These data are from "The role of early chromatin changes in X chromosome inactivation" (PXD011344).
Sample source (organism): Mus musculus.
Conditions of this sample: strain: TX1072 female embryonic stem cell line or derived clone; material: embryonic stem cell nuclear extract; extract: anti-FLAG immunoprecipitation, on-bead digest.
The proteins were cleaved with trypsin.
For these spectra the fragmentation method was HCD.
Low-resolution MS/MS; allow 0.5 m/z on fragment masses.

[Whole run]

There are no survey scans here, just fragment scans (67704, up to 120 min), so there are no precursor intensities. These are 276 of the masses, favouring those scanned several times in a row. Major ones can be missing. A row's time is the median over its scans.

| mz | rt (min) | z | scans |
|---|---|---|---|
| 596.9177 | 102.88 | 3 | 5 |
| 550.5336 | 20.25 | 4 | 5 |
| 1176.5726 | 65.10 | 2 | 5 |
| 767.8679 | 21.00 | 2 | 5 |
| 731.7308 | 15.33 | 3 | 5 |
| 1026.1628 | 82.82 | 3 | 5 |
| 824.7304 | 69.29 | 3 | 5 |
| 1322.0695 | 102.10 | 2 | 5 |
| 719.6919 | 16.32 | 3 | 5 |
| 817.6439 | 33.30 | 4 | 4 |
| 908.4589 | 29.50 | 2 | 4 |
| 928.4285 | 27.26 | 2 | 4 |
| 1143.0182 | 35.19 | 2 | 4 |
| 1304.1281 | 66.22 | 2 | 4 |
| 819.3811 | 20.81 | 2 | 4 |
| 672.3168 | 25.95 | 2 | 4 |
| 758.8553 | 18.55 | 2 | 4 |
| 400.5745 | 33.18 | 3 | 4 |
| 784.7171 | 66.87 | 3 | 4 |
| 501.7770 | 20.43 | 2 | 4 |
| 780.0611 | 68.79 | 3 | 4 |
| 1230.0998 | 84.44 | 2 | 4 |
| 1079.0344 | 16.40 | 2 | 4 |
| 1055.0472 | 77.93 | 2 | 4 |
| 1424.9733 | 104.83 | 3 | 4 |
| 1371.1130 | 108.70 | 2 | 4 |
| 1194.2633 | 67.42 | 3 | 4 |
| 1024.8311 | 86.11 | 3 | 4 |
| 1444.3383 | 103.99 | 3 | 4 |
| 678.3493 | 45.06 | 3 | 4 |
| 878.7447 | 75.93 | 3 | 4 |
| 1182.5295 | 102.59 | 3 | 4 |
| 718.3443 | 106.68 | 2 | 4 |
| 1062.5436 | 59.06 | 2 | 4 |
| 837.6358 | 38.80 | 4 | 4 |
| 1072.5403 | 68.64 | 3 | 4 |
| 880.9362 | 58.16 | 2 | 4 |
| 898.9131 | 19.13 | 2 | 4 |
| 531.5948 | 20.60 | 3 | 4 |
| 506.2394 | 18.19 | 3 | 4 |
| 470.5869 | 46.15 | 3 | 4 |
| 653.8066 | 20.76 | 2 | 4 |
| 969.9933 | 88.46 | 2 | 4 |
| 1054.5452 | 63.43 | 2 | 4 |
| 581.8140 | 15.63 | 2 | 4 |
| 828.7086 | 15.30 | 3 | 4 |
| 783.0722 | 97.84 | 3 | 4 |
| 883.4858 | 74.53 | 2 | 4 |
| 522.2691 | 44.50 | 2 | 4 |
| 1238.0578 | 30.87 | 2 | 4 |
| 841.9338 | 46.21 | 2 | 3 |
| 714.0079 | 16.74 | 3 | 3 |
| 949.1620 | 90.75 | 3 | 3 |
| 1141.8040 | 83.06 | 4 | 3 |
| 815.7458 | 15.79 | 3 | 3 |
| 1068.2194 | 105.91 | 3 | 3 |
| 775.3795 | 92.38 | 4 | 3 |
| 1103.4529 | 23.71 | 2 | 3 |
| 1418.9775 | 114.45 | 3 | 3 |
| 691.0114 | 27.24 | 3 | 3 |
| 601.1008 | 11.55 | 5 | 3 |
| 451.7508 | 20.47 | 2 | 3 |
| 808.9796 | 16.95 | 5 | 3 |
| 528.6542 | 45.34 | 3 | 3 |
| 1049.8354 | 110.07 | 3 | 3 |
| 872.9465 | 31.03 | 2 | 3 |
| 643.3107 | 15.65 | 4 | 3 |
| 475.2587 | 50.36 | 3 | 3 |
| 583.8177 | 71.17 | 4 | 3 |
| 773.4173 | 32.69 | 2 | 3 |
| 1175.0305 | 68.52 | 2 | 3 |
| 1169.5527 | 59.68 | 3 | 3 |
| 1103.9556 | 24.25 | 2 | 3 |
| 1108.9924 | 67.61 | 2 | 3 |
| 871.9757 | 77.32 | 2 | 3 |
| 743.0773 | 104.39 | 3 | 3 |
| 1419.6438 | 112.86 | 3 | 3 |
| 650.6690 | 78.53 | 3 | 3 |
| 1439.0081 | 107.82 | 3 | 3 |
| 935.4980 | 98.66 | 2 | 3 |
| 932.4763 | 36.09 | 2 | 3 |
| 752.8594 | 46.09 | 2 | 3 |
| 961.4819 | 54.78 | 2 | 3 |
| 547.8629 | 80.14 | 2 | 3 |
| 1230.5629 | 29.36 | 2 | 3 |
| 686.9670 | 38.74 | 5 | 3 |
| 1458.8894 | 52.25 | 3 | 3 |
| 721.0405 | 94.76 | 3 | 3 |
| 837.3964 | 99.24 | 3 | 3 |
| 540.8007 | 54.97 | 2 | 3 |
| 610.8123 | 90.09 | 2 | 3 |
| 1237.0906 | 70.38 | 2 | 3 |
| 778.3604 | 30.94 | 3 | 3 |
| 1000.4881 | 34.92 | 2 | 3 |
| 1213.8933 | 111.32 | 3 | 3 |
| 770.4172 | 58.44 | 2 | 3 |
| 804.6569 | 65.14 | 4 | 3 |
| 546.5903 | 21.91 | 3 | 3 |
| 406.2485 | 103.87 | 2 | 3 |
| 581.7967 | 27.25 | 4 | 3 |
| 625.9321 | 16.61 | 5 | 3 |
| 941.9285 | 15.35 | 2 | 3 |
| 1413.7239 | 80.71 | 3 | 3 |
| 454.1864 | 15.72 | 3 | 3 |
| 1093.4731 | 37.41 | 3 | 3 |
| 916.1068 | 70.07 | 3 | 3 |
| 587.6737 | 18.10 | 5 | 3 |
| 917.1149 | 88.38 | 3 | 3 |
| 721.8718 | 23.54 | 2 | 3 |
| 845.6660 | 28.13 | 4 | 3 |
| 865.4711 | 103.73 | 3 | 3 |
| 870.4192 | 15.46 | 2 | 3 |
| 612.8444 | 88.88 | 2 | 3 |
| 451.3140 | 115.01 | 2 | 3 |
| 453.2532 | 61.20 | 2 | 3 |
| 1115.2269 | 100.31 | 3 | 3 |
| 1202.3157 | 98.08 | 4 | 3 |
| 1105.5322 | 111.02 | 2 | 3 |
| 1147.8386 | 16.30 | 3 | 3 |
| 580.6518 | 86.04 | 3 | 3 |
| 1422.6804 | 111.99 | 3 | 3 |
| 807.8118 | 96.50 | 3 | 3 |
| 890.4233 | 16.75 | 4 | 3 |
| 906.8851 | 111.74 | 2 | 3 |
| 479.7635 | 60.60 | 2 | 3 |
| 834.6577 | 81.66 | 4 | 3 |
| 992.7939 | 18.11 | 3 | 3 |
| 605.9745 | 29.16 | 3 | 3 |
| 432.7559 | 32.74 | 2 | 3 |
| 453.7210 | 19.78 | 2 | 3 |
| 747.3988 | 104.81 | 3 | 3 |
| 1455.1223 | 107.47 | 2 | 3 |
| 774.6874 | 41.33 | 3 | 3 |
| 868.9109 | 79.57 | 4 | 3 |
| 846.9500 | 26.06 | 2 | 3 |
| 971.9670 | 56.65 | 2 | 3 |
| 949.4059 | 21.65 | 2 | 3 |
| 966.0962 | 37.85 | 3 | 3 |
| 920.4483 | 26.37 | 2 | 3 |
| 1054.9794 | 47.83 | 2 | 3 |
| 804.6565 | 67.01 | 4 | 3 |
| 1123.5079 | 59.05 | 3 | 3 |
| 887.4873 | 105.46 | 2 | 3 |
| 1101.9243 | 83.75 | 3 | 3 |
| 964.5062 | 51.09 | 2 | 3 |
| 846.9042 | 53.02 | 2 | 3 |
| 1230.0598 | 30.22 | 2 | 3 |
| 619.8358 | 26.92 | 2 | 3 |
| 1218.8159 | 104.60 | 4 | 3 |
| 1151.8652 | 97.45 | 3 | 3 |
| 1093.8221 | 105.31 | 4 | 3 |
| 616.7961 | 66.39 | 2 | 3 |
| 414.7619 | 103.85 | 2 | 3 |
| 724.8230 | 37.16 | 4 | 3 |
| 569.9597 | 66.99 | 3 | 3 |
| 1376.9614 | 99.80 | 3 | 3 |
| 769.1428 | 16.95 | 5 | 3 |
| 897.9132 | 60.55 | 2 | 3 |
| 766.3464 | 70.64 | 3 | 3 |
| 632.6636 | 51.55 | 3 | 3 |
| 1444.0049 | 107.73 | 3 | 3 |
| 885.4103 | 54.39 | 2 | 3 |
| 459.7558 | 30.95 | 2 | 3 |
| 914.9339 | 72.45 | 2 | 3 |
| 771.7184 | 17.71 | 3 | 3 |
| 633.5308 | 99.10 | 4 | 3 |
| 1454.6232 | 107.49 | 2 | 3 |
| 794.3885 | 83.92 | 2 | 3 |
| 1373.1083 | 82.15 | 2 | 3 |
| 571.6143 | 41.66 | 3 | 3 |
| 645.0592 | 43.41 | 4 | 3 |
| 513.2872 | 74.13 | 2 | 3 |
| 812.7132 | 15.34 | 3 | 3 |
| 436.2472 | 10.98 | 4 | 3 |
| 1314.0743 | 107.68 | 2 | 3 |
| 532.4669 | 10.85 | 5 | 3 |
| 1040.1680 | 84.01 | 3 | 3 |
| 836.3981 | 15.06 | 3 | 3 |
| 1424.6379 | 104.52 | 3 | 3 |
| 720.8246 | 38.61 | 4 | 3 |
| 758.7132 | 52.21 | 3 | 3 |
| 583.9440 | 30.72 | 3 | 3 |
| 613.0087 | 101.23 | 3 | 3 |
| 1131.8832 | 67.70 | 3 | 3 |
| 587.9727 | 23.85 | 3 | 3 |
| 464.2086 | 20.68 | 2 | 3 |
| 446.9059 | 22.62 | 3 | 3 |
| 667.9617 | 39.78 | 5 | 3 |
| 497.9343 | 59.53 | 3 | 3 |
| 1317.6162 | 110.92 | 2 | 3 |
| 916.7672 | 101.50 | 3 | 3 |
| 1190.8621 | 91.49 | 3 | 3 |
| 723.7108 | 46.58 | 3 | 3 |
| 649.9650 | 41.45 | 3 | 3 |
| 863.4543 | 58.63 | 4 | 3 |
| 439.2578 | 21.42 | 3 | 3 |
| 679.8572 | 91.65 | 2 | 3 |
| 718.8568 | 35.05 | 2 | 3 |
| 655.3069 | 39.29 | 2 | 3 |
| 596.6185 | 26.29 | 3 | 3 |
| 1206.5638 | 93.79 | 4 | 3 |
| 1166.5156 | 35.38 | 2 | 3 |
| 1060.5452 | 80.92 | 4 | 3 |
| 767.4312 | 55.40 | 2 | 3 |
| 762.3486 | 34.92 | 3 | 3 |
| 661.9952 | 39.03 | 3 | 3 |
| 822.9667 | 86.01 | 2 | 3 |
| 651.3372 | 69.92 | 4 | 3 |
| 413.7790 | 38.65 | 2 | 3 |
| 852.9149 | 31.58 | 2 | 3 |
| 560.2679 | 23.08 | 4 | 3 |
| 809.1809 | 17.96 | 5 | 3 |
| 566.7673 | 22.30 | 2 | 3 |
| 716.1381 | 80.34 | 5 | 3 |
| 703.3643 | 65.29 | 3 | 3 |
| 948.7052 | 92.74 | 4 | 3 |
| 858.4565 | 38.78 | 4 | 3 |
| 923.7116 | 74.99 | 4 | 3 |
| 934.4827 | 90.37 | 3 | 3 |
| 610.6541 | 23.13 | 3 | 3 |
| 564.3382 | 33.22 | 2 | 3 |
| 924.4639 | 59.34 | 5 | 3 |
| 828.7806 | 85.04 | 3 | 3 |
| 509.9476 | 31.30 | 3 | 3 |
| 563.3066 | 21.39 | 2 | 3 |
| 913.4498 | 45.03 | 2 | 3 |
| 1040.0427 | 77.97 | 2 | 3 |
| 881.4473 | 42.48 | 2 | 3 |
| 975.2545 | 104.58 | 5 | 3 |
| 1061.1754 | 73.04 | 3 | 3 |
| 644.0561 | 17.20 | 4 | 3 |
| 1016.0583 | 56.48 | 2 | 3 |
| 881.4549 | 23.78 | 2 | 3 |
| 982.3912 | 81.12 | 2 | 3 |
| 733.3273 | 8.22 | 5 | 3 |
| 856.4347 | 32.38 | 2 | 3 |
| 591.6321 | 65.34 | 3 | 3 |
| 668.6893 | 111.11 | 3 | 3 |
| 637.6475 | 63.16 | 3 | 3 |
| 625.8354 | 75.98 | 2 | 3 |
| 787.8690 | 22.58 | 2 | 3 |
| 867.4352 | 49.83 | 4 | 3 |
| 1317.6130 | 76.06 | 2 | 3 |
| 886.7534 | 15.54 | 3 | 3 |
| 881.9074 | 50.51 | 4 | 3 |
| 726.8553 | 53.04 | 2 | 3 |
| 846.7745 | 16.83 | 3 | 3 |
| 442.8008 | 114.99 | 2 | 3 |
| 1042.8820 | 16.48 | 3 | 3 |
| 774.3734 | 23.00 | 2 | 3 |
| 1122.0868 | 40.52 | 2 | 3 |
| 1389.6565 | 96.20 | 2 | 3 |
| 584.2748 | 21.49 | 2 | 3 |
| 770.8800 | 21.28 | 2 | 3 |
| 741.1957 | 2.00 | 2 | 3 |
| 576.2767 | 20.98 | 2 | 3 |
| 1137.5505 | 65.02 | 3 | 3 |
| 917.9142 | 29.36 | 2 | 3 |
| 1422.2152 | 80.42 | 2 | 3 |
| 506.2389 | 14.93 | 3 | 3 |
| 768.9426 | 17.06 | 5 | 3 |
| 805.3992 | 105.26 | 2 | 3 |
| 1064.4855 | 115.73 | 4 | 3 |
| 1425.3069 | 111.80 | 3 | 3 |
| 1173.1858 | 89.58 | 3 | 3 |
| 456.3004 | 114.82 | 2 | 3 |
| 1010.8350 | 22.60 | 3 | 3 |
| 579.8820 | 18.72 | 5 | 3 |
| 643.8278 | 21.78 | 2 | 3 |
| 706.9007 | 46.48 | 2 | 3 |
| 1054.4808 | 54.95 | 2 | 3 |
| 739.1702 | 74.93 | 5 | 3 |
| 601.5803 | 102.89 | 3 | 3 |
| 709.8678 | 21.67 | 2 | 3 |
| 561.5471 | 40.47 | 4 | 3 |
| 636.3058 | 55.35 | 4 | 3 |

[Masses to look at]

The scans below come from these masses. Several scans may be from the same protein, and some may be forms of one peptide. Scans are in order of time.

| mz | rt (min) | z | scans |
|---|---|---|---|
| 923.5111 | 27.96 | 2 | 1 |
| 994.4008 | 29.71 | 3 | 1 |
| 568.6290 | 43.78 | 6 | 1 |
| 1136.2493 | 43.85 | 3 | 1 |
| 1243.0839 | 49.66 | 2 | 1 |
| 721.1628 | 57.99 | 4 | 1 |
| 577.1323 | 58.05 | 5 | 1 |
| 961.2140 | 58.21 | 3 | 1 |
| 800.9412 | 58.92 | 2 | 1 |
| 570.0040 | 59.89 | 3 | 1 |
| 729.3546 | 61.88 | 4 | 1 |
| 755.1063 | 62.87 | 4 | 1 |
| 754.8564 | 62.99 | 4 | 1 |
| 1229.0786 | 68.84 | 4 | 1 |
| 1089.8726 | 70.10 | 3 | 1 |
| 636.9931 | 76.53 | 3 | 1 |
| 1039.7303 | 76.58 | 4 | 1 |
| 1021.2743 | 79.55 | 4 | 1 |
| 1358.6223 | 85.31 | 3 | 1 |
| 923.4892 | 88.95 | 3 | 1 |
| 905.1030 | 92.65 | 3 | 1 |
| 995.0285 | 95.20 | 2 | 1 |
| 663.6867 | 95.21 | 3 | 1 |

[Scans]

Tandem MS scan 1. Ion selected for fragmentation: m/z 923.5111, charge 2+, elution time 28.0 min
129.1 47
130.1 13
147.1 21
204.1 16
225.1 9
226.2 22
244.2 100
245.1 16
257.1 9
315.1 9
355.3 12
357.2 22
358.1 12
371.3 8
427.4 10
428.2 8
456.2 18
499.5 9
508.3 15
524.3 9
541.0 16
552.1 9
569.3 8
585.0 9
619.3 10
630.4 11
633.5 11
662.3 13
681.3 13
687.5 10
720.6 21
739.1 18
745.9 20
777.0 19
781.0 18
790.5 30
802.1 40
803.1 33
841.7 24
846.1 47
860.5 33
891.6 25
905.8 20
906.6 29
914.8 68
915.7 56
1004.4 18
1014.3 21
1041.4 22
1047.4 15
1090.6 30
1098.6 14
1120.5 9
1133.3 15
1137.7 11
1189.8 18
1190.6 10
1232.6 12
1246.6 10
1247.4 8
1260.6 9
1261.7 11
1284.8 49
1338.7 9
Best candidate: KIEHSFEVKEYVLPK
Confidence: 99%
Could also be: none
Peak labels:
mz,ion
129.1,y1-H2O
147.1,y1
225.1,b2-NH3
226.2,y2-H2O
244.2,y2
357.2,y3
371.3,b3
456.2,y4
508.3,b4
619.3,y5
802.1,b13++
914.8,p-H2O++
1098.6,b9
1338.7,y11

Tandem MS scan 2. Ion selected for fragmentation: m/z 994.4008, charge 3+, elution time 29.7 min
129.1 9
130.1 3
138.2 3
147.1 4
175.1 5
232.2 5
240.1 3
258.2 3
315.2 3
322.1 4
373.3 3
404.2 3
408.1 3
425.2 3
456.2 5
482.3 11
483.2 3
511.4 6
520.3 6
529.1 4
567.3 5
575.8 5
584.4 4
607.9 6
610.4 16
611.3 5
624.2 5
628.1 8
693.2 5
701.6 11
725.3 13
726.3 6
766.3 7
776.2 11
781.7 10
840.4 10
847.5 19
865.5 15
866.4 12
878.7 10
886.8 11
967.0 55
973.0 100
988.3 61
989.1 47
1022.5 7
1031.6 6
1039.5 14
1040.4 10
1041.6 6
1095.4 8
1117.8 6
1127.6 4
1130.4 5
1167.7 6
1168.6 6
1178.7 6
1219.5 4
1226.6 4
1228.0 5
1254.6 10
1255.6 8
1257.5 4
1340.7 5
Best candidate: STCHNQNSM[Oxidation]SICEEFSQQADDKGCFR
Confidence: 99%
Could also be: none
Peak labels:
mz,ion
175.1,y1
322.1,y2
425.2,y3
456.2,y8++
482.3,y4
483.2,y4 M+1
520.3,y9++
584.4,y10++
610.4,y5
611.3,y5 M+1
701.6,y12++
725.3,y6
840.4,y7
973.0,y17-H2O++
988.3,p-H2O+++
1022.5,y9-NH3
1039.5,y9
1040.4,y9 M+1
1167.7,y10
1219.5,b11
1254.6,y11
1255.6,y11 M+1

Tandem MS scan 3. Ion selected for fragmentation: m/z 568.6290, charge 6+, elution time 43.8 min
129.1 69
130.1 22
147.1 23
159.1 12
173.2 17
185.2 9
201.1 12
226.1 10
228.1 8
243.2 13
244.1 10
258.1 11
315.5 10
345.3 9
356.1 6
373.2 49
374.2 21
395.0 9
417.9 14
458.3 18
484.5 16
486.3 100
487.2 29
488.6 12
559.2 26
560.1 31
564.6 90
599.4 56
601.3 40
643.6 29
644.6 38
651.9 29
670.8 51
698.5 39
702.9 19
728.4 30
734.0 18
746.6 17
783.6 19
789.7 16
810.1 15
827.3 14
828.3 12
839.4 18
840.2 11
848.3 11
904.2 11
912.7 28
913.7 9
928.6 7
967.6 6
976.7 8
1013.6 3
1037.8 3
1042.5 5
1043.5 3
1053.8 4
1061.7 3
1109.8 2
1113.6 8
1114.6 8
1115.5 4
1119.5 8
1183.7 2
Best candidate: RSELLESLNKDAVKEEDSLHWQRPGDVQK
Confidence: 99%
Could also be: none
Peak labels:
mz,ion
129.1,a1 or y1-H2O
147.1,y1
159.1,imm W
226.1,b2-H2O
258.1,y2-NH3
345.3,a3
373.2,b3
374.2,y3
458.3,a4
486.3,b4
487.2,b4 M+1
599.4,b5
643.6,b11++
728.4,b6
746.6,y19+++
783.6,b14-H2O++ or y13++
848.3,y14++ or b15-H2O++
912.7,y15++ or b16-H2O++
928.6,b8
976.7,y16++
1013.6,b18-H2O++
1042.5,b9
1043.5,b9 M+1
1061.7,y18++
1113.6,y9
1119.5,y19++

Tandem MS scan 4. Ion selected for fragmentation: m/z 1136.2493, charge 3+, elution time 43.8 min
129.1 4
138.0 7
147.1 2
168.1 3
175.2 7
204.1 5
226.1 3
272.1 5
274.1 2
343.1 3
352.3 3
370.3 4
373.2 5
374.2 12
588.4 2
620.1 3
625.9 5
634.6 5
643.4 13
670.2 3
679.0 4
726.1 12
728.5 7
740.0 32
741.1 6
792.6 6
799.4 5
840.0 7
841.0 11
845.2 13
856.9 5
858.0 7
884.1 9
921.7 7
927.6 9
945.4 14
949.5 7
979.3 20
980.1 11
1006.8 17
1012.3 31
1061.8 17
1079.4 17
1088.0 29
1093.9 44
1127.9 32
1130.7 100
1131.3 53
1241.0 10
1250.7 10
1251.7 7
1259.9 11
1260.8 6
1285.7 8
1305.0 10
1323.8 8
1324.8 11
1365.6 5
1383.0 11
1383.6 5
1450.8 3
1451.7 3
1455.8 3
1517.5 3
Same neutral mass as scan 3, in a different charge state and at about the same time. Recurring here: scan 3's b3, y1, y3 and y18++.
Best candidate: RSELLESLNKDAVKEEDSLHWQRPGDVQK
Confidence: 99%
Could also be: none
Peak labels:
mz,ion
138.0,y2++
147.1,y1
226.1,b2-H2O
373.2,b3
374.2,y3
625.9,y10++
643.4,y6
726.1,y12++
792.6,b14++
799.4,y7
856.9,b15++
921.7,b16++
927.6,y8
979.3,b17++
1012.3,b26+++ or y26+++
1061.8,y18++
1079.4,b19++
1088.0,b28+++
1130.7,p-H2O+++
1241.0,b21++
1250.7,y10
1251.7,y10 M+1
1285.7,b11
1305.0,b22++
1383.0,b23++
1450.8,y12
1451.7,y12 M+1
1455.8,b13
1517.5,b26++

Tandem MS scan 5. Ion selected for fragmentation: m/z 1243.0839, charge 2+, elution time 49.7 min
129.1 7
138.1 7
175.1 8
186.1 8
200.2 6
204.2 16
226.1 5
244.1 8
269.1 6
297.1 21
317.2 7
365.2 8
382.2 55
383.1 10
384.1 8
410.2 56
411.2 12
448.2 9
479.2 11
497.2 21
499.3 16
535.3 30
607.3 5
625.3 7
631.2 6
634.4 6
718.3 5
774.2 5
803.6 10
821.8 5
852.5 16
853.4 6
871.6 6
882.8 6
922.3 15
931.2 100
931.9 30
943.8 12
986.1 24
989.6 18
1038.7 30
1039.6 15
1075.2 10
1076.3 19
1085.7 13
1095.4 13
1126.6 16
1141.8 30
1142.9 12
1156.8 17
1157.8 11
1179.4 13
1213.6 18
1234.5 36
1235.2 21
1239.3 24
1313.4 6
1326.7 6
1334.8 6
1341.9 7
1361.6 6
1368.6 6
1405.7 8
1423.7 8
Best candidate: [Gln->pyro-Glu]-QNAISQPASGSTFSHHSMVSMLGK
Confidence: 99%
Could also be: none
Peak labels:
mz,ion
129.1,y1-H2O
186.1,y2-H2O
204.2,y2
226.1,b2
269.1,a3
297.1,b3
317.2,y3
382.2,a4
410.2,b4
411.2,b4 M+1
448.2,y4
479.2,b5-H2O
497.2,b5
535.3,y5
607.3,b6-H2O
625.3,b6
634.4,y6
803.6,y15++
852.5,y8
853.4,y8 M+1
931.2,y18++
986.1,y19-H2O++
989.6,y9
1038.7,y20++
1126.6,y10
1141.8,b22++
1213.6,y11
1234.5,p-H2O++

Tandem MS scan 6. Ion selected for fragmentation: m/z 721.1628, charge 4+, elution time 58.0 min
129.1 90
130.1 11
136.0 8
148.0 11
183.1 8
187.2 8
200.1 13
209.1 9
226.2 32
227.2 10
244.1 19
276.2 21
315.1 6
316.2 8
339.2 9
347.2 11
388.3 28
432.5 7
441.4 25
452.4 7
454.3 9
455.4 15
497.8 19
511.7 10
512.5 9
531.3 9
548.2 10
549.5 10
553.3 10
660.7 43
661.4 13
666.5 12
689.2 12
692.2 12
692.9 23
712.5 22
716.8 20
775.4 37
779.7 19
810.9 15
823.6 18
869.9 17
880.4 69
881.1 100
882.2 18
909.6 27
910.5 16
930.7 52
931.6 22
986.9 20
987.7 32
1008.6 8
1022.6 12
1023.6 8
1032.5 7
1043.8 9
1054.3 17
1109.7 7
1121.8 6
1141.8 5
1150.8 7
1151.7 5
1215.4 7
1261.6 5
Best candidate: DKPLKDVIIVDSGKIEVEKPFAIAKE
Confidence: 99%
Could also be: none
Peak labels:
mz,ion
148.0,y1
226.2,b2-H2O
244.1,b2
276.2,y2
347.2,y3
388.3,y7++
452.4,y8++
454.3,b4
455.4,b8++
531.3,y5
549.5,y15+++
660.7,b18+++
661.4,y6-NH3
716.8,p-H2O++++
775.4,y7
823.6,y15++
869.9,b24+++
880.4,y24+++
881.1,y16++
909.6,b8
910.5,b8 M+1
930.7,y17++
986.9,y18++
1022.6,b9
1023.6,b9 M+1
1032.5,y9
1043.8,y19++
1054.3,b19++
1121.8,b10
1141.8,y21-H2O++
1150.8,y21++

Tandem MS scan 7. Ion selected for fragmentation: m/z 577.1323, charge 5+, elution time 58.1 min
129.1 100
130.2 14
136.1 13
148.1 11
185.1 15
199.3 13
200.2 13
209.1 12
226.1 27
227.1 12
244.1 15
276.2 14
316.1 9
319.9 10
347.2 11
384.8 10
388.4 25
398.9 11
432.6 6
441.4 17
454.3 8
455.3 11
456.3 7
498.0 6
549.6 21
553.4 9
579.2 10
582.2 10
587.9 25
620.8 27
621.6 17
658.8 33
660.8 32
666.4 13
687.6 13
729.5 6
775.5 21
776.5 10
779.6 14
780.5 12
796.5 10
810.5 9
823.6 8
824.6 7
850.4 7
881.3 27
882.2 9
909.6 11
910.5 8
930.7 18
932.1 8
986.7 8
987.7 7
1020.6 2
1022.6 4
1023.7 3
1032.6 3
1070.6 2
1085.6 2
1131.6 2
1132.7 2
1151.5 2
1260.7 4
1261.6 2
The same neutral mass as scan 6, at another charge and at about the same time. Shared peaks include that scan's y3, y7, y7++, y9, y15++, y15+++, y16++ and y17++.
Best candidate: DKPLKDVIIVDSGKIEVEKPFAIAKE
Confidence: 99%
Could also be: none
Peak labels:
mz,ion
148.1,y1
226.1,b2-H2O
244.1,b2
276.2,y2
347.2,y3
388.4,y7++
398.9,b7++
454.3,b4
549.6,y15+++
587.9,y16+++
620.8,y17+++
658.8,y18+++
660.8,b18+++
687.6,y12++
775.5,y7
776.5,y7 M+1
796.5,b7
810.5,y22+++
823.6,y15++
881.3,y16++
909.6,b8
930.7,y17++
1022.6,b9
1032.6,y9
1131.6,y10
1260.7,y11
1261.6,y11 M+1

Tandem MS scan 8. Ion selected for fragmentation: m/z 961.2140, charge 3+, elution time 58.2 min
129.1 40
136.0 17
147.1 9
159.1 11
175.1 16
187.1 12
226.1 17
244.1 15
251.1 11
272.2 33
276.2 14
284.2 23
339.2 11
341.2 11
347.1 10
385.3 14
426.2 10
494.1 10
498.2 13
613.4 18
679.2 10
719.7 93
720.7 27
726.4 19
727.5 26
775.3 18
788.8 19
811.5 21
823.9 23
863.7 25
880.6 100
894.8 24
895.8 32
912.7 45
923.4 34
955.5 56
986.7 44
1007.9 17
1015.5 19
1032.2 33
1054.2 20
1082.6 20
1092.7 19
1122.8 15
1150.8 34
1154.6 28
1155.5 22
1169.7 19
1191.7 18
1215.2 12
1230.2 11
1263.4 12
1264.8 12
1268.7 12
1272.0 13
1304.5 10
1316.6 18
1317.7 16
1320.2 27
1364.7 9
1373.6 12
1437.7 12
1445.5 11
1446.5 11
The same neutral mass as scan 6, at another charge and at about the same time. Recurring here: scan 6's b2, b19++, y2, y3, y7, y15++, y18++ and y21++.
Best candidate: DKPLKDVIIVDSGKIEVEKPFAIAKE
Confidence: 99%
Could also be: none
Peak labels:
mz,ion
226.1,b2-H2O
244.1,b2
276.2,y2
341.2,b3
347.1,y3
775.3,y7
811.5,b15++
823.9,y15++
880.6,y24+++ or y16++
912.7,b25+++
955.5,p-H2O+++
986.7,y18++
1015.5,y9-NH3
1054.2,b19++
1150.8,y21++
1320.2,y24++
1373.6,y12

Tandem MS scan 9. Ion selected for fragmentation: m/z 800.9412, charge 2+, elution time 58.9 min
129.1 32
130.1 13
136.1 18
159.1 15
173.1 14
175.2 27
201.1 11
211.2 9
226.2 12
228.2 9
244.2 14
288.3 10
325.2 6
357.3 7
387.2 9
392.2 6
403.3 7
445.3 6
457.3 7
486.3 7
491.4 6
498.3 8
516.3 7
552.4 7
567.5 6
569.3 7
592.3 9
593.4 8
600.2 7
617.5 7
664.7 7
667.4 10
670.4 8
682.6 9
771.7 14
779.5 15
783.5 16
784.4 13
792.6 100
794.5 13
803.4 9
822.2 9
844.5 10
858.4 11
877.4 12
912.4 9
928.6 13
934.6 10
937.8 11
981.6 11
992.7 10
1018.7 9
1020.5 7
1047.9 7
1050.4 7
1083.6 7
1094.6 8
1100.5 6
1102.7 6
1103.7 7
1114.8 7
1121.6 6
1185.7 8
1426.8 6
Best candidate: RVNQAIWLLCTGAR
Confidence: 90%
Could also be: none
Peak labels:
mz,ion
129.1,a1
159.1,imm W
175.2,y1
228.2,a2 or y2-H2O
387.2,y4-NH3
491.4,b8++
498.3,b4
569.3,b5
682.6,b6
981.6,b8
1094.6,b9
1103.7,y10

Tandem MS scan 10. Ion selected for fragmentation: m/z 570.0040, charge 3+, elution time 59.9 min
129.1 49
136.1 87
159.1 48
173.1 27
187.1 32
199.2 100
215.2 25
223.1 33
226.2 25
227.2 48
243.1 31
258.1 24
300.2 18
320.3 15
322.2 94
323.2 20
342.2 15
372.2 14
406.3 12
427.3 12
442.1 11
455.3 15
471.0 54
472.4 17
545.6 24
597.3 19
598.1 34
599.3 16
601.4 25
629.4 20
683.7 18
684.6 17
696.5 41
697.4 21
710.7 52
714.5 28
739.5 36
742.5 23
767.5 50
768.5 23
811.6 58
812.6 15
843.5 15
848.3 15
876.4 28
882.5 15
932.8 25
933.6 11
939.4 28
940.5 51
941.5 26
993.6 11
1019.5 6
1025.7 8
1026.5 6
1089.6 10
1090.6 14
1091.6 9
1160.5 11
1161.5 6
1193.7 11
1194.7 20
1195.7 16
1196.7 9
Best candidate: RALIAGGGAPEIELALR via the M+1 peak
Confidence: 90%
Could also be: none
Peak labels:
mz,ion
129.1,a1
320.3,b7++
342.2,y3-NH3
471.0,y8++
472.4,y4
601.4,y5
696.5,b8
697.4,b8 M+1
710.7,b15++
714.5,y6
843.5,y7
940.5,y8
941.5,y8 M+1
993.6,b11

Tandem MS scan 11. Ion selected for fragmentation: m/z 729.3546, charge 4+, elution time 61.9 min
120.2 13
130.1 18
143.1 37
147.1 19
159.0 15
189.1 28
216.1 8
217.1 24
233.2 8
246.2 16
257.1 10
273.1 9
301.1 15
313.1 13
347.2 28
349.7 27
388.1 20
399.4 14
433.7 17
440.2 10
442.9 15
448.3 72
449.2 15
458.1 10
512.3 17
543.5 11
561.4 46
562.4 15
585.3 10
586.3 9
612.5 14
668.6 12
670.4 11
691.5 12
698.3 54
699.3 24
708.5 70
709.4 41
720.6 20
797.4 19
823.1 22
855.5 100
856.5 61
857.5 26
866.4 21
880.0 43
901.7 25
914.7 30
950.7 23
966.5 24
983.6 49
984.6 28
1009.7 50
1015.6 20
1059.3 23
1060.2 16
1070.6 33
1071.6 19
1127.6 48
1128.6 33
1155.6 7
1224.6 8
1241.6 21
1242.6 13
Best candidate: HYGPGWVSMANAGKDTNGSQFFITTVK via the M+1 peak
Confidence: 50%
Could also be: HYGPGWVSMANAGKDTN[Deamidated]GSQFFITTVK, probability 20%; HYGPGWVSMAN[Deamidated]AGKDTNGSQFFITTVK, probability 15%
Peak labels for the first candidate:
mz,ion
120.2,imm F
147.1,y1
159.0,imm W
246.2,y2
257.1,b5++
273.1,a2
301.1,b2
347.2,y3
349.7,b6++
399.4,b7++
442.9,b8++
448.3,y4
449.2,y4 M+1
512.3,b5
561.4,y5
562.4,y5 M+1
698.3,b6
699.3,b6 M+1
708.5,y6
709.4,y6 M+1
720.6,y13-H2O++ or b14-NH3++
797.4,b7
855.5,y7
856.5,y7 M+1
866.4,b8-H2O
914.7,y17++
983.6,y8
984.6,y8 M+1
1015.6,y19++ or b9
1059.3,y20++
1070.6,y9
1071.6,y9 M+1
1127.6,y10
1128.6,y10 M+1
1224.6,y11-NH3 or b23-H2O++
1241.6,y11
1242.6,y11 M+1

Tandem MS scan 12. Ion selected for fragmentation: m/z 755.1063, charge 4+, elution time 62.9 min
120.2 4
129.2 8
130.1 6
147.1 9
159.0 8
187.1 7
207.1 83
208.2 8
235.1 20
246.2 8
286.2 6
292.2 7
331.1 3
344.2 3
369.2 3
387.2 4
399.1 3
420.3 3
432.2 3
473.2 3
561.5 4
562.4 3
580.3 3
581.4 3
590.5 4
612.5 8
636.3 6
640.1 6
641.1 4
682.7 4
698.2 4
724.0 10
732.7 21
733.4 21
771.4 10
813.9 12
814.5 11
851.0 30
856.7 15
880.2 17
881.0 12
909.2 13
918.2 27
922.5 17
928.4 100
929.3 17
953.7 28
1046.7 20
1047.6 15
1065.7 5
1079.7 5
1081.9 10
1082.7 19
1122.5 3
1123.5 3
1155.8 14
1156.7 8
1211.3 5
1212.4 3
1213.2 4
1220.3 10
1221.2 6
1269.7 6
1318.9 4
Best candidate: SFGSAQEFAWAHDSSEYAIRESNSIVK via the M+1 peak
Confidence: 55%
Could also be: SFGSAQ[Deamidated]EFAWAHDSSEYAIRESNSIVK, probability 20%; SFGSAQEFAWAHDSSEYAIRESN[Deamidated]SIVK, probability 5%
Peak labels for the first candidate:
mz,ion
120.2,imm F
129.2,y1-H2O
147.1,y1
159.0,imm W
207.1,a2
235.1,b2
246.2,y2
292.2,b3
432.2,b5-H2O
612.5,y16+++
698.2,y18+++
813.9,y21+++ or b22-H2O+++
856.7,y22+++
880.2,y23+++
909.2,y24+++ or y16-H2O++
918.2,y16++
928.4,y25+++
953.7,y17++
1046.7,y18++
1081.9,y19++
1155.8,y20++
1220.3,y21++ or b22-H2O++

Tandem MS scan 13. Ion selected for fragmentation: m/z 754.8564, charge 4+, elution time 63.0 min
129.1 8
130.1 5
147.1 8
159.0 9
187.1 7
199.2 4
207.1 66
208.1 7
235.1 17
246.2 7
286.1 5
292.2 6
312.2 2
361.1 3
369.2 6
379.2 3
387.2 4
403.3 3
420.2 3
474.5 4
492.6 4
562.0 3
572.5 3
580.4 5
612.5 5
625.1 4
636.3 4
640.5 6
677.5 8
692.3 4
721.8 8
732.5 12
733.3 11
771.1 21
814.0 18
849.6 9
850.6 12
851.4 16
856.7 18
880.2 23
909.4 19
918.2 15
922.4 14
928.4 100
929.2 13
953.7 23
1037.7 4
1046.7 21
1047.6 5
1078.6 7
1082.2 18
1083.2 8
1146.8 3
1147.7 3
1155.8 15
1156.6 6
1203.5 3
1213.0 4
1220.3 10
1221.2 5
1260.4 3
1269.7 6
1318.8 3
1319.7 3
Best candidate: SFGSAQEFAWAHDSSEYAIRESNSIVK
Confidence: 99%
Could also be: none
Peak labels:
mz,ion
129.1,y1-H2O
147.1,y1
159.0,imm W
207.1,a2
235.1,b2
246.2,y2
292.2,b3
361.1,b4-H2O
379.2,b4
612.5,y16+++
640.5,y11++
721.8,y19+++
771.1,y20+++
814.0,y21+++ or b22-H2O+++
849.6,y15++
856.7,y22+++
880.2,y23+++
918.2,y16++
928.4,y25+++
953.7,y17++
1046.7,y18++
1082.2,y19++
1155.8,y20++
1220.3,y21++ or b22-H2O++

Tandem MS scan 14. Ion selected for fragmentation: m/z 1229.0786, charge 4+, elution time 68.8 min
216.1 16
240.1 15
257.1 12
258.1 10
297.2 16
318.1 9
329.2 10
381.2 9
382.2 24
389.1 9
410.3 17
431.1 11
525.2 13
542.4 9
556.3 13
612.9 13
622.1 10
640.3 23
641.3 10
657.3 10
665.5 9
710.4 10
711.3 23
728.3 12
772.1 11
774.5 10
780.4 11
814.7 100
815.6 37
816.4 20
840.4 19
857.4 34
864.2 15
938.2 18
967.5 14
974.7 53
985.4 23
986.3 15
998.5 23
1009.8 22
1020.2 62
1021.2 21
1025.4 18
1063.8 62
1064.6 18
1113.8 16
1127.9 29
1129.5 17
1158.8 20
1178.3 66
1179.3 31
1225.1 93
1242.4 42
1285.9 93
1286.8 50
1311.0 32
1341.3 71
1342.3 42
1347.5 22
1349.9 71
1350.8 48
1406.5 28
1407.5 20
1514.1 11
Best candidate: unassigned

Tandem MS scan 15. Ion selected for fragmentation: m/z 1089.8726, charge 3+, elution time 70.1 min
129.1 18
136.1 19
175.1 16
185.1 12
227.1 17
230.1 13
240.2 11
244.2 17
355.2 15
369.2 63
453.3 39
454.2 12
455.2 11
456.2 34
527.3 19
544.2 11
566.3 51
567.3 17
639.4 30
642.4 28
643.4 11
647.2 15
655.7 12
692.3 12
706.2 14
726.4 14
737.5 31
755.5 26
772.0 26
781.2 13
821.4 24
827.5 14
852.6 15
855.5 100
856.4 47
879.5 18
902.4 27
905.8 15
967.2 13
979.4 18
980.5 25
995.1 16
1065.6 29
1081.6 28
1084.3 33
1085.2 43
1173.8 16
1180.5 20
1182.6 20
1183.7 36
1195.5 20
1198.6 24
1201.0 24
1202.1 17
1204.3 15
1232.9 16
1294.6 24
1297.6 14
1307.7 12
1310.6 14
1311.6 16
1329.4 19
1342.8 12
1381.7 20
Best candidate: RVVANVSEPETQYSVLNSNDYFIDASPPR
Confidence: 99%
Could also be: none
Peak labels:
mz,ion
129.1,a1
136.1,imm Y
175.1,y1
355.2,b3
369.2,y3
456.2,y4
527.3,y5
639.4,b6
642.4,y6
643.4,y6 M+1
726.4,b7
737.5,b13++ or y7-H2O
755.5,y7
772.0,b14-H2O++
781.2,b14++
827.5,a8
855.5,b8
856.4,b8 M+1
902.4,y8
1065.6,y9
1081.6,b10
1085.2,y19-H2O++
1180.5,y10
1182.6,b11
1183.7,b21++
1294.6,y11
1310.6,b12
1381.7,y12

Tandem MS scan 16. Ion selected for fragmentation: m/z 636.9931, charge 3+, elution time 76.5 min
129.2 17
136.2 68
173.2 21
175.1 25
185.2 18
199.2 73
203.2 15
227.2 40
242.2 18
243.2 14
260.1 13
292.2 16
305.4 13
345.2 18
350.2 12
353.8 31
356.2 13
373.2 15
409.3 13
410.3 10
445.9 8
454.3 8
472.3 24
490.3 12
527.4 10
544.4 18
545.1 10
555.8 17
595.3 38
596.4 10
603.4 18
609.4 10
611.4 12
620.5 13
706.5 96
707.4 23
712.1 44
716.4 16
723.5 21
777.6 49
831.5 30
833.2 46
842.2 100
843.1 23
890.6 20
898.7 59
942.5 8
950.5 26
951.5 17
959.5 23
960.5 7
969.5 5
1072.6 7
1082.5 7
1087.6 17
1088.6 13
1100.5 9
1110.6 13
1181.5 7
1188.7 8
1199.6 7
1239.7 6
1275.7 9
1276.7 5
Best candidate: ILEMFSTHNLQSVFSR
Confidence: 99%
Could also be: none
Peak labels:
mz,ion
175.1,y1
199.2,a2
227.2,b2
356.2,b3
409.3,y3
490.3,y4-H2O
544.4,y9++
595.3,y5
596.4,y5 M+1
712.1,y12++
723.5,y6
777.6,y13++
833.2,y14-H2O++
842.2,y14++
898.7,y15++
950.5,y8
951.5,y8 M+1
959.5,b8
960.5,b8 M+1
1087.6,y9
1088.6,y9 M+1
1188.7,y10
1275.7,y11
1276.7,y11 M+1

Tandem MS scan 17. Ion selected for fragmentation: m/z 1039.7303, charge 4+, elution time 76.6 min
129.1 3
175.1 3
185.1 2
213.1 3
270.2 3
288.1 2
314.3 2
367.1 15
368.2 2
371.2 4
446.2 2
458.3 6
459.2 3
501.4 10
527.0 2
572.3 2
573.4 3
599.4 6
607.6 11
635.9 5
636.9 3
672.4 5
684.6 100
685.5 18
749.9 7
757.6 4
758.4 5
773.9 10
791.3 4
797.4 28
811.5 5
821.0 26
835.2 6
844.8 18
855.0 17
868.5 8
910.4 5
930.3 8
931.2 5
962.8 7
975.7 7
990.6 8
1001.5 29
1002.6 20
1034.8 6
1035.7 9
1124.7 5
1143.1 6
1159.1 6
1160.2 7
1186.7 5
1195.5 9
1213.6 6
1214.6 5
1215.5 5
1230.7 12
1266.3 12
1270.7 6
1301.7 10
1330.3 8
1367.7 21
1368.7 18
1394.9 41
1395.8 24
Best candidate: RVDIDEFDENKFVDEHEEAAAAAGEPGPDPCEVDGLLR via the M+1 peak
Confidence: 95%
Could also be: RVDIDEFDEN[Deamidated]KFVDEHEEAAAAAGEPGPDPCEVDGLLR, probability 5%
The 1 Da shift has two readings: isotope or deamidation.
Peak labels for the first candidate:
mz,ion
175.1,y1
270.2,y2-H2O
288.1,y2
371.2,b3
458.3,y4
501.4,y9++
573.4,y5
599.4,b5
607.6,y11++
635.9,y12++
672.4,y6
684.6,y13++
797.4,b20+++
821.0,b21+++
930.3,b25+++
990.6,b8
1001.5,y9
1002.6,y9 M+1
1195.5,b20++ or y11-H2O
1213.6,y11
1214.6,y11 M+1
1215.5,b10-H2O
1230.7,b21++
1266.3,b22++
1270.7,y12
1301.7,b23++
1330.3,b24++
1367.7,y13
1368.7,y13 M+1
1394.9,b25++

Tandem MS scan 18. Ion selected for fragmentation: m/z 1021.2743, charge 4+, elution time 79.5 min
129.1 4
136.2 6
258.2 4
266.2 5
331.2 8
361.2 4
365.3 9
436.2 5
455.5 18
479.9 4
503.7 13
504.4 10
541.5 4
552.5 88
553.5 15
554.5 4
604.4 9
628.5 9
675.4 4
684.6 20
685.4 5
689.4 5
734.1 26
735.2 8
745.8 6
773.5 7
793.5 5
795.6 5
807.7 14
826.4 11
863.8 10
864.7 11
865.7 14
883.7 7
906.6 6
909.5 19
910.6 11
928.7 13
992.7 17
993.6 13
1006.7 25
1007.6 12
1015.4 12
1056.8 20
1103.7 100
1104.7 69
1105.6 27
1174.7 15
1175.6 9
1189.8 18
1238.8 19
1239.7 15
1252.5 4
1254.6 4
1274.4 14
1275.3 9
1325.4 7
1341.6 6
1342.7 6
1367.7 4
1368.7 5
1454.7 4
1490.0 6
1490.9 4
Best candidate: RQ[Deamidated]AFTPSSTMMEVFLQEKPPAVATSTAAPPPPSSPLPSK
Confidence: 45%
Could also be: RQAFTPSSTMMEVFLQ[Deamidated]EKPPAVATSTAAPPPPSSPLPSK, probability 35%; RQAFTPSSTMMEVFLQEKPPAVATSTAAPPPPSSPLPSK via the M+1 peak, probability 5%
Peak labels for the first candidate:
mz,ion
258.2,a2
331.2,y3
455.5,y9++
504.4,b4
541.5,y5
552.5,y11++
628.5,y6
795.6,y8-NH3
826.4,b22+++
864.7,b15++
909.5,y9
910.6,y9 M+1
928.7,b16++ or y20-NH3++
1006.7,y10
1007.6,y10 M+1
1103.7,y11
1104.7,y11 M+1
1174.7,y12
1175.6,y12 M+1
1189.8,b21++
1325.4,b24++
1368.7,b12
1454.7,b27++

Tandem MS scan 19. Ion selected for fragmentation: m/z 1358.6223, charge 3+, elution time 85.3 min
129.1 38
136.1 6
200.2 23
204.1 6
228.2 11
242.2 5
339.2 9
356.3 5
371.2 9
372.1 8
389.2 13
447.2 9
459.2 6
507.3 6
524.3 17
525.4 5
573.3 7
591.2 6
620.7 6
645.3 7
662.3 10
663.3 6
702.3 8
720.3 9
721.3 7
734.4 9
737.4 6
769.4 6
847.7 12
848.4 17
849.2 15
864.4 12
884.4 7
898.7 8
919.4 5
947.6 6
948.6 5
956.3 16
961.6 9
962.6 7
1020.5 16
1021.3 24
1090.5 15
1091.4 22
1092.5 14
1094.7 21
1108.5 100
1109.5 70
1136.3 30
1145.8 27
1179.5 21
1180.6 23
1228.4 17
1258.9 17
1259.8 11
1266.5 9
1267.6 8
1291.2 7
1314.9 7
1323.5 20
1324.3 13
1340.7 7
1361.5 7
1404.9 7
Best candidate: NLKPAPIKVYDYYETDEFTVEEYSAPFSDGSEQGNA
Confidence: 99%
Could also be: none
Peak labels:
mz,ion
136.1,imm Y
200.2,a2
204.1,y2
228.2,b2
339.2,b3-NH3
356.3,b3
371.2,y4-H2O
389.2,y4
507.3,b5-NH3
524.3,b5
525.4,b5 M+1
645.3,y7-NH3
662.3,y7
734.4,b7
864.4,y9
898.7,b15++
956.3,b16++
961.6,b9
962.6,b9 M+1
1020.5,b17++
1090.5,y11-H2O
1091.4,y11-NH3
1092.5,y11-NH3 M+1
1108.5,y11
1109.5,y11 M+1
1179.5,y12
1258.9,b21++
1266.5,y13
1267.6,y13 M+1
1404.9,b23++

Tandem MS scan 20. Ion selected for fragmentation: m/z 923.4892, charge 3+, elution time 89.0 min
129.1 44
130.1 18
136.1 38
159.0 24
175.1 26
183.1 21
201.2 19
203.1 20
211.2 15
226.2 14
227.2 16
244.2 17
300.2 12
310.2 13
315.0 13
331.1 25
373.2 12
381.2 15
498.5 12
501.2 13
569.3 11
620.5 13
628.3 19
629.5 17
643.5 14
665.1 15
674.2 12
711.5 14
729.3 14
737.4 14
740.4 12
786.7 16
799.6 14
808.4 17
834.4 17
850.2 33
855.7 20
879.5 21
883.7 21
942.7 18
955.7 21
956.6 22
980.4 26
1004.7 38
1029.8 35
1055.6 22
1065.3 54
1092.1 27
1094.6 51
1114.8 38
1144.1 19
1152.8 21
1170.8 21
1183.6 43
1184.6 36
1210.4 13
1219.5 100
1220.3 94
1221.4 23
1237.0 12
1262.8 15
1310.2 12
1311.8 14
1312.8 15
Best candidate: MAQPIVAFTVVEVAKPNIGEN[Deamidated]WPTR
Confidence: 90%
Could also be: MAQPIVAFTVVEVAKPN[Deamidated]IGENWPTR, probability 5%
Too few site-determining ions to place the modification firmly.
Peak labels for the first candidate:
mz,ion
159.0,imm W
175.1,y1
203.1,b2
331.1,b3
373.2,y3
674.2,y5
711.5,b7
729.3,b14++
1029.8,y18++
1065.3,y19++
1114.8,y20++
1219.5,y22++
1312.8,y11

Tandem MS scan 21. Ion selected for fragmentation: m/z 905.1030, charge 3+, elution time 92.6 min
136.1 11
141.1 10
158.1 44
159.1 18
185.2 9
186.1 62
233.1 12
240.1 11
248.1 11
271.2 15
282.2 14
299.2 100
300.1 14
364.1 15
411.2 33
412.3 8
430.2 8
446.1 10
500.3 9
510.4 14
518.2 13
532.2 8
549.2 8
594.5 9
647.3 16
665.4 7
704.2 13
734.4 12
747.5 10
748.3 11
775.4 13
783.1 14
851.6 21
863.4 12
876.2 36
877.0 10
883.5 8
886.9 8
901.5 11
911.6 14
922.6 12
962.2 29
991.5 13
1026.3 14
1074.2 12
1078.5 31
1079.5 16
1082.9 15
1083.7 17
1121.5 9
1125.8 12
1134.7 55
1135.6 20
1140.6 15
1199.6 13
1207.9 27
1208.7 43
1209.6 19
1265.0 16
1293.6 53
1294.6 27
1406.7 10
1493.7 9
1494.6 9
Best candidate: NALFCLETAWASISQSQESHVYTK
Confidence: 99%
Could also be: none
Peak labels:
mz,ion
136.1,imm Y
158.1,a2
159.1,imm W
186.1,b2
248.1,y2
271.2,a3
282.2,b3-NH3
299.2,b3
411.2,y3
412.3,y3 M+1
446.1,b4
510.4,y4
532.2,b5-NH3
549.2,b5
647.3,y5 or y11++
704.2,y12++
734.4,y6
747.5,y13++
783.1,y14++
863.4,y7
876.2,y15++
911.6,y16++
962.2,y17++
991.5,y8
1026.3,y18++
1074.2,y19-H2O++
1078.5,y9
1079.5,y9 M+1
1082.9,y19++
1121.5,a10
1134.7,y20++
1265.0,y22++
1293.6,y11
1294.6,y11 M+1
1406.7,y12
1493.7,y13
1494.6,y13 M+1

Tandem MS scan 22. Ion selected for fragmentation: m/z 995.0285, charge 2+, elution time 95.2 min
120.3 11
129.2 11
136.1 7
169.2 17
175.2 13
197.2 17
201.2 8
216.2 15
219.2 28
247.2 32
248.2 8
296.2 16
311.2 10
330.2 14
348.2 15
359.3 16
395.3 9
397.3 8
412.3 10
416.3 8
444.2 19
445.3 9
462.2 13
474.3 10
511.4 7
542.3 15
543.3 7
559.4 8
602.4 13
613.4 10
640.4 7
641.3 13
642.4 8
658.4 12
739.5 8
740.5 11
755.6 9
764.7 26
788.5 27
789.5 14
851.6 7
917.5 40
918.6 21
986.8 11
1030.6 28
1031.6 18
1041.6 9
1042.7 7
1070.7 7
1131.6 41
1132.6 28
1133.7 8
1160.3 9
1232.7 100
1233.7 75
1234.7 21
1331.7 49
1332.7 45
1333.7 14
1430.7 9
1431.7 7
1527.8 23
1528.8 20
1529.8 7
Best candidate: VFTNPVVTTLEWQDALR
Confidence: 99%
Could also be: none
Peak labels:
mz,ion
120.3,imm F
175.2,y1
219.2,a2
247.2,b2
330.2,b3-H2O
348.2,b3
359.3,y3
444.2,b4-H2O
462.2,b4
474.3,y4
542.3,b5-NH3
543.3,b5-NH3 M+1
559.4,b5
602.4,y5
640.4,b6-H2O
641.3,b6-NH3
658.4,b6
739.5,b7-H2O
740.5,b7-NH3
755.6,y13-H2O++
764.7,y13++
788.5,y6
789.5,y6 M+1
917.5,y7
918.6,y7 M+1
1030.6,y8
1031.6,y8 M+1
1131.6,y9
1132.6,y9 M+1
1232.7,y10
1233.7,y10 M+1
1331.7,y11
1332.7,y11 M+1
1430.7,y12
1431.7,y12 M+1
1527.8,y13
1528.8,y13 M+1

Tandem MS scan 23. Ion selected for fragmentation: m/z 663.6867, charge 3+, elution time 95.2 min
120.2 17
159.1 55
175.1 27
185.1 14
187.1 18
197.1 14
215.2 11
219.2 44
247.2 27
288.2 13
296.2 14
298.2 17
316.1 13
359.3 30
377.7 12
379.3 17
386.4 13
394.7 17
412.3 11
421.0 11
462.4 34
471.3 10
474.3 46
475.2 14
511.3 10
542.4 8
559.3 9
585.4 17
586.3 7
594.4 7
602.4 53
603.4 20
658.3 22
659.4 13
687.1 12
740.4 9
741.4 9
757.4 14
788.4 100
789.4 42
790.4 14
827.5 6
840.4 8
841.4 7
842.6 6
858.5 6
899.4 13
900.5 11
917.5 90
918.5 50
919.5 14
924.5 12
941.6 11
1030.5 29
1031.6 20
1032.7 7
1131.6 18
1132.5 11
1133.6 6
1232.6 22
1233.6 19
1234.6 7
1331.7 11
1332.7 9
Same neutral mass as scan 22, in a different charge state and at about the same time. The peaks in common include that scan's y4, y5, y6, y7, y8, y9, y10 and y11.
Best candidate: VFTNPVVTTLEWQDALR
Confidence: 99%
Could also be: none
Peak labels:
mz,ion
120.2,imm F
159.1,imm W
175.1,y1
219.2,a2
247.2,b2
288.2,y2
359.3,y3
379.3,b7++
394.7,y6++
421.0,b8-H2O++
462.4,b4
471.3,b9-H2O++
474.3,y4
475.2,y4 M+1
559.3,b5
585.4,y5-NH3
586.3,y5-NH3 M+1
602.4,y5
603.4,y5 M+1
658.3,b6
740.4,b7-NH3
757.4,b7
788.4,y6
789.4,y6 M+1
840.4,b8-H2O
858.5,b8
917.5,y7
918.5,y7 M+1
941.6,b9-H2O
1030.5,y8
1031.6,y8 M+1
1131.6,y9
1132.5,y9 M+1
1232.6,y10
1233.6,y10 M+1
1331.7,y11
1332.7,y11 M+1

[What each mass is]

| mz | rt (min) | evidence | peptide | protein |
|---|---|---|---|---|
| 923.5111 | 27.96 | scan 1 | KIEHSFEVKEYVLPK | Pzp |
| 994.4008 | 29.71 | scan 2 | STCHNQNSM[Oxidation]SICEEFSQQADDKGCFR | Pzp |
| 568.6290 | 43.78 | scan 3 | RSELLESLNKDAVKEEDSLHWQRPGDVQK | Pzp |
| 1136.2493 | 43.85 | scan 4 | RSELLESLNKDAVKEEDSLHWQRPGDVQK | Pzp |
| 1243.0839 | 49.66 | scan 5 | [Gln->pyro-Glu]-QNAISQPASGSTFSHHSMVSMLGK | Ubap2l |
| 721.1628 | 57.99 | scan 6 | DKPLKDVIIVDSGKIEVEKPFAIAKE | Ppib |
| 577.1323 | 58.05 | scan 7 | DKPLKDVIIVDSGKIEVEKPFAIAKE | Ppib |
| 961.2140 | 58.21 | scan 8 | DKPLKDVIIVDSGKIEVEKPFAIAKE | Ppib |
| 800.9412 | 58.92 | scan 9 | RVNQAIWLLCTGAR | Rps5 |
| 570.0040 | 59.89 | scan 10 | RALIAGGGAPEIELALR via the M+1 peak | Cct4 |
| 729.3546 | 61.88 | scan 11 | HYGPGWVSMANAGKDTNGSQFFITTVK via the M+1 peak (modification uncertain) | Ppib |
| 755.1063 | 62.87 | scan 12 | SFGSAQEFAWAHDSSEYAIRESNSIVK via the M+1 peak (modification uncertain) | Copb2 |
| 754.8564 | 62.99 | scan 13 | SFGSAQEFAWAHDSSEYAIRESNSIVK | Copb2 |
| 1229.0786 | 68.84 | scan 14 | no label | - |
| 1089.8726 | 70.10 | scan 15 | RVVANVSEPETQYSVLNSNDYFIDASPPR | Knop1 |
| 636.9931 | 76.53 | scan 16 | ILEMFSTHNLQSVFSR | Dhx57 |
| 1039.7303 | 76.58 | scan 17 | RVDIDEFDENKFVDEHEEAAAAAGEPGPDPCEVDGLLR via the M+1 peak | Arpc5l |
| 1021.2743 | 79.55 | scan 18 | RQ[Deamidated]AFTPSSTMMEVFLQEKPPAVATSTAAPPPPSSPLPSK (modification uncertain) | Ubap2l |
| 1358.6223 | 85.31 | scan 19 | NLKPAPIKVYDYYETDEFTVEEYSAPFSDGSEQGNA | Pzp |
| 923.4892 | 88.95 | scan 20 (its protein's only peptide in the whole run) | MAQPIVAFTVVEVAKPNIGEN[Deamidated]WPTR (site uncertain) | Aqr (rests on one peptide) |
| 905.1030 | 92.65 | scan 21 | NALFCLETAWASISQSQESHVYTK | Pzp |
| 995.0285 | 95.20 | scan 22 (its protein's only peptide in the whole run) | VFTNPVVTTLEWQDALR | Troap (rests on one peptide) |
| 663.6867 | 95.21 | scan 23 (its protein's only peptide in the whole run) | VFTNPVVTTLEWQDALR | Troap (rests on one peptide) |

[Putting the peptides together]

- Scans 1, 2, 3, 4, 19 and 21: 5 peptides of Pregnancy zone protein (Pzp, Q61838). These scans cover residues 212-226, 275-300, 1136-1159, 1175-1203 and 1460-1495 of its 1495 residues.
- Scans 5 and 18: 2 peptides of Ubiquitin-associated protein 2-like (Ubap2l, Q80X50). These scans cover residues 341-364 and 441-479 of its 1107 residues.
- Scans 6, 7, 8 and 11: 2 peptides of Peptidyl-prolyl cis-trans isomerase B (Ppib, P24369). These scans cover residues 132-158 and 191-216 of its 216 residues.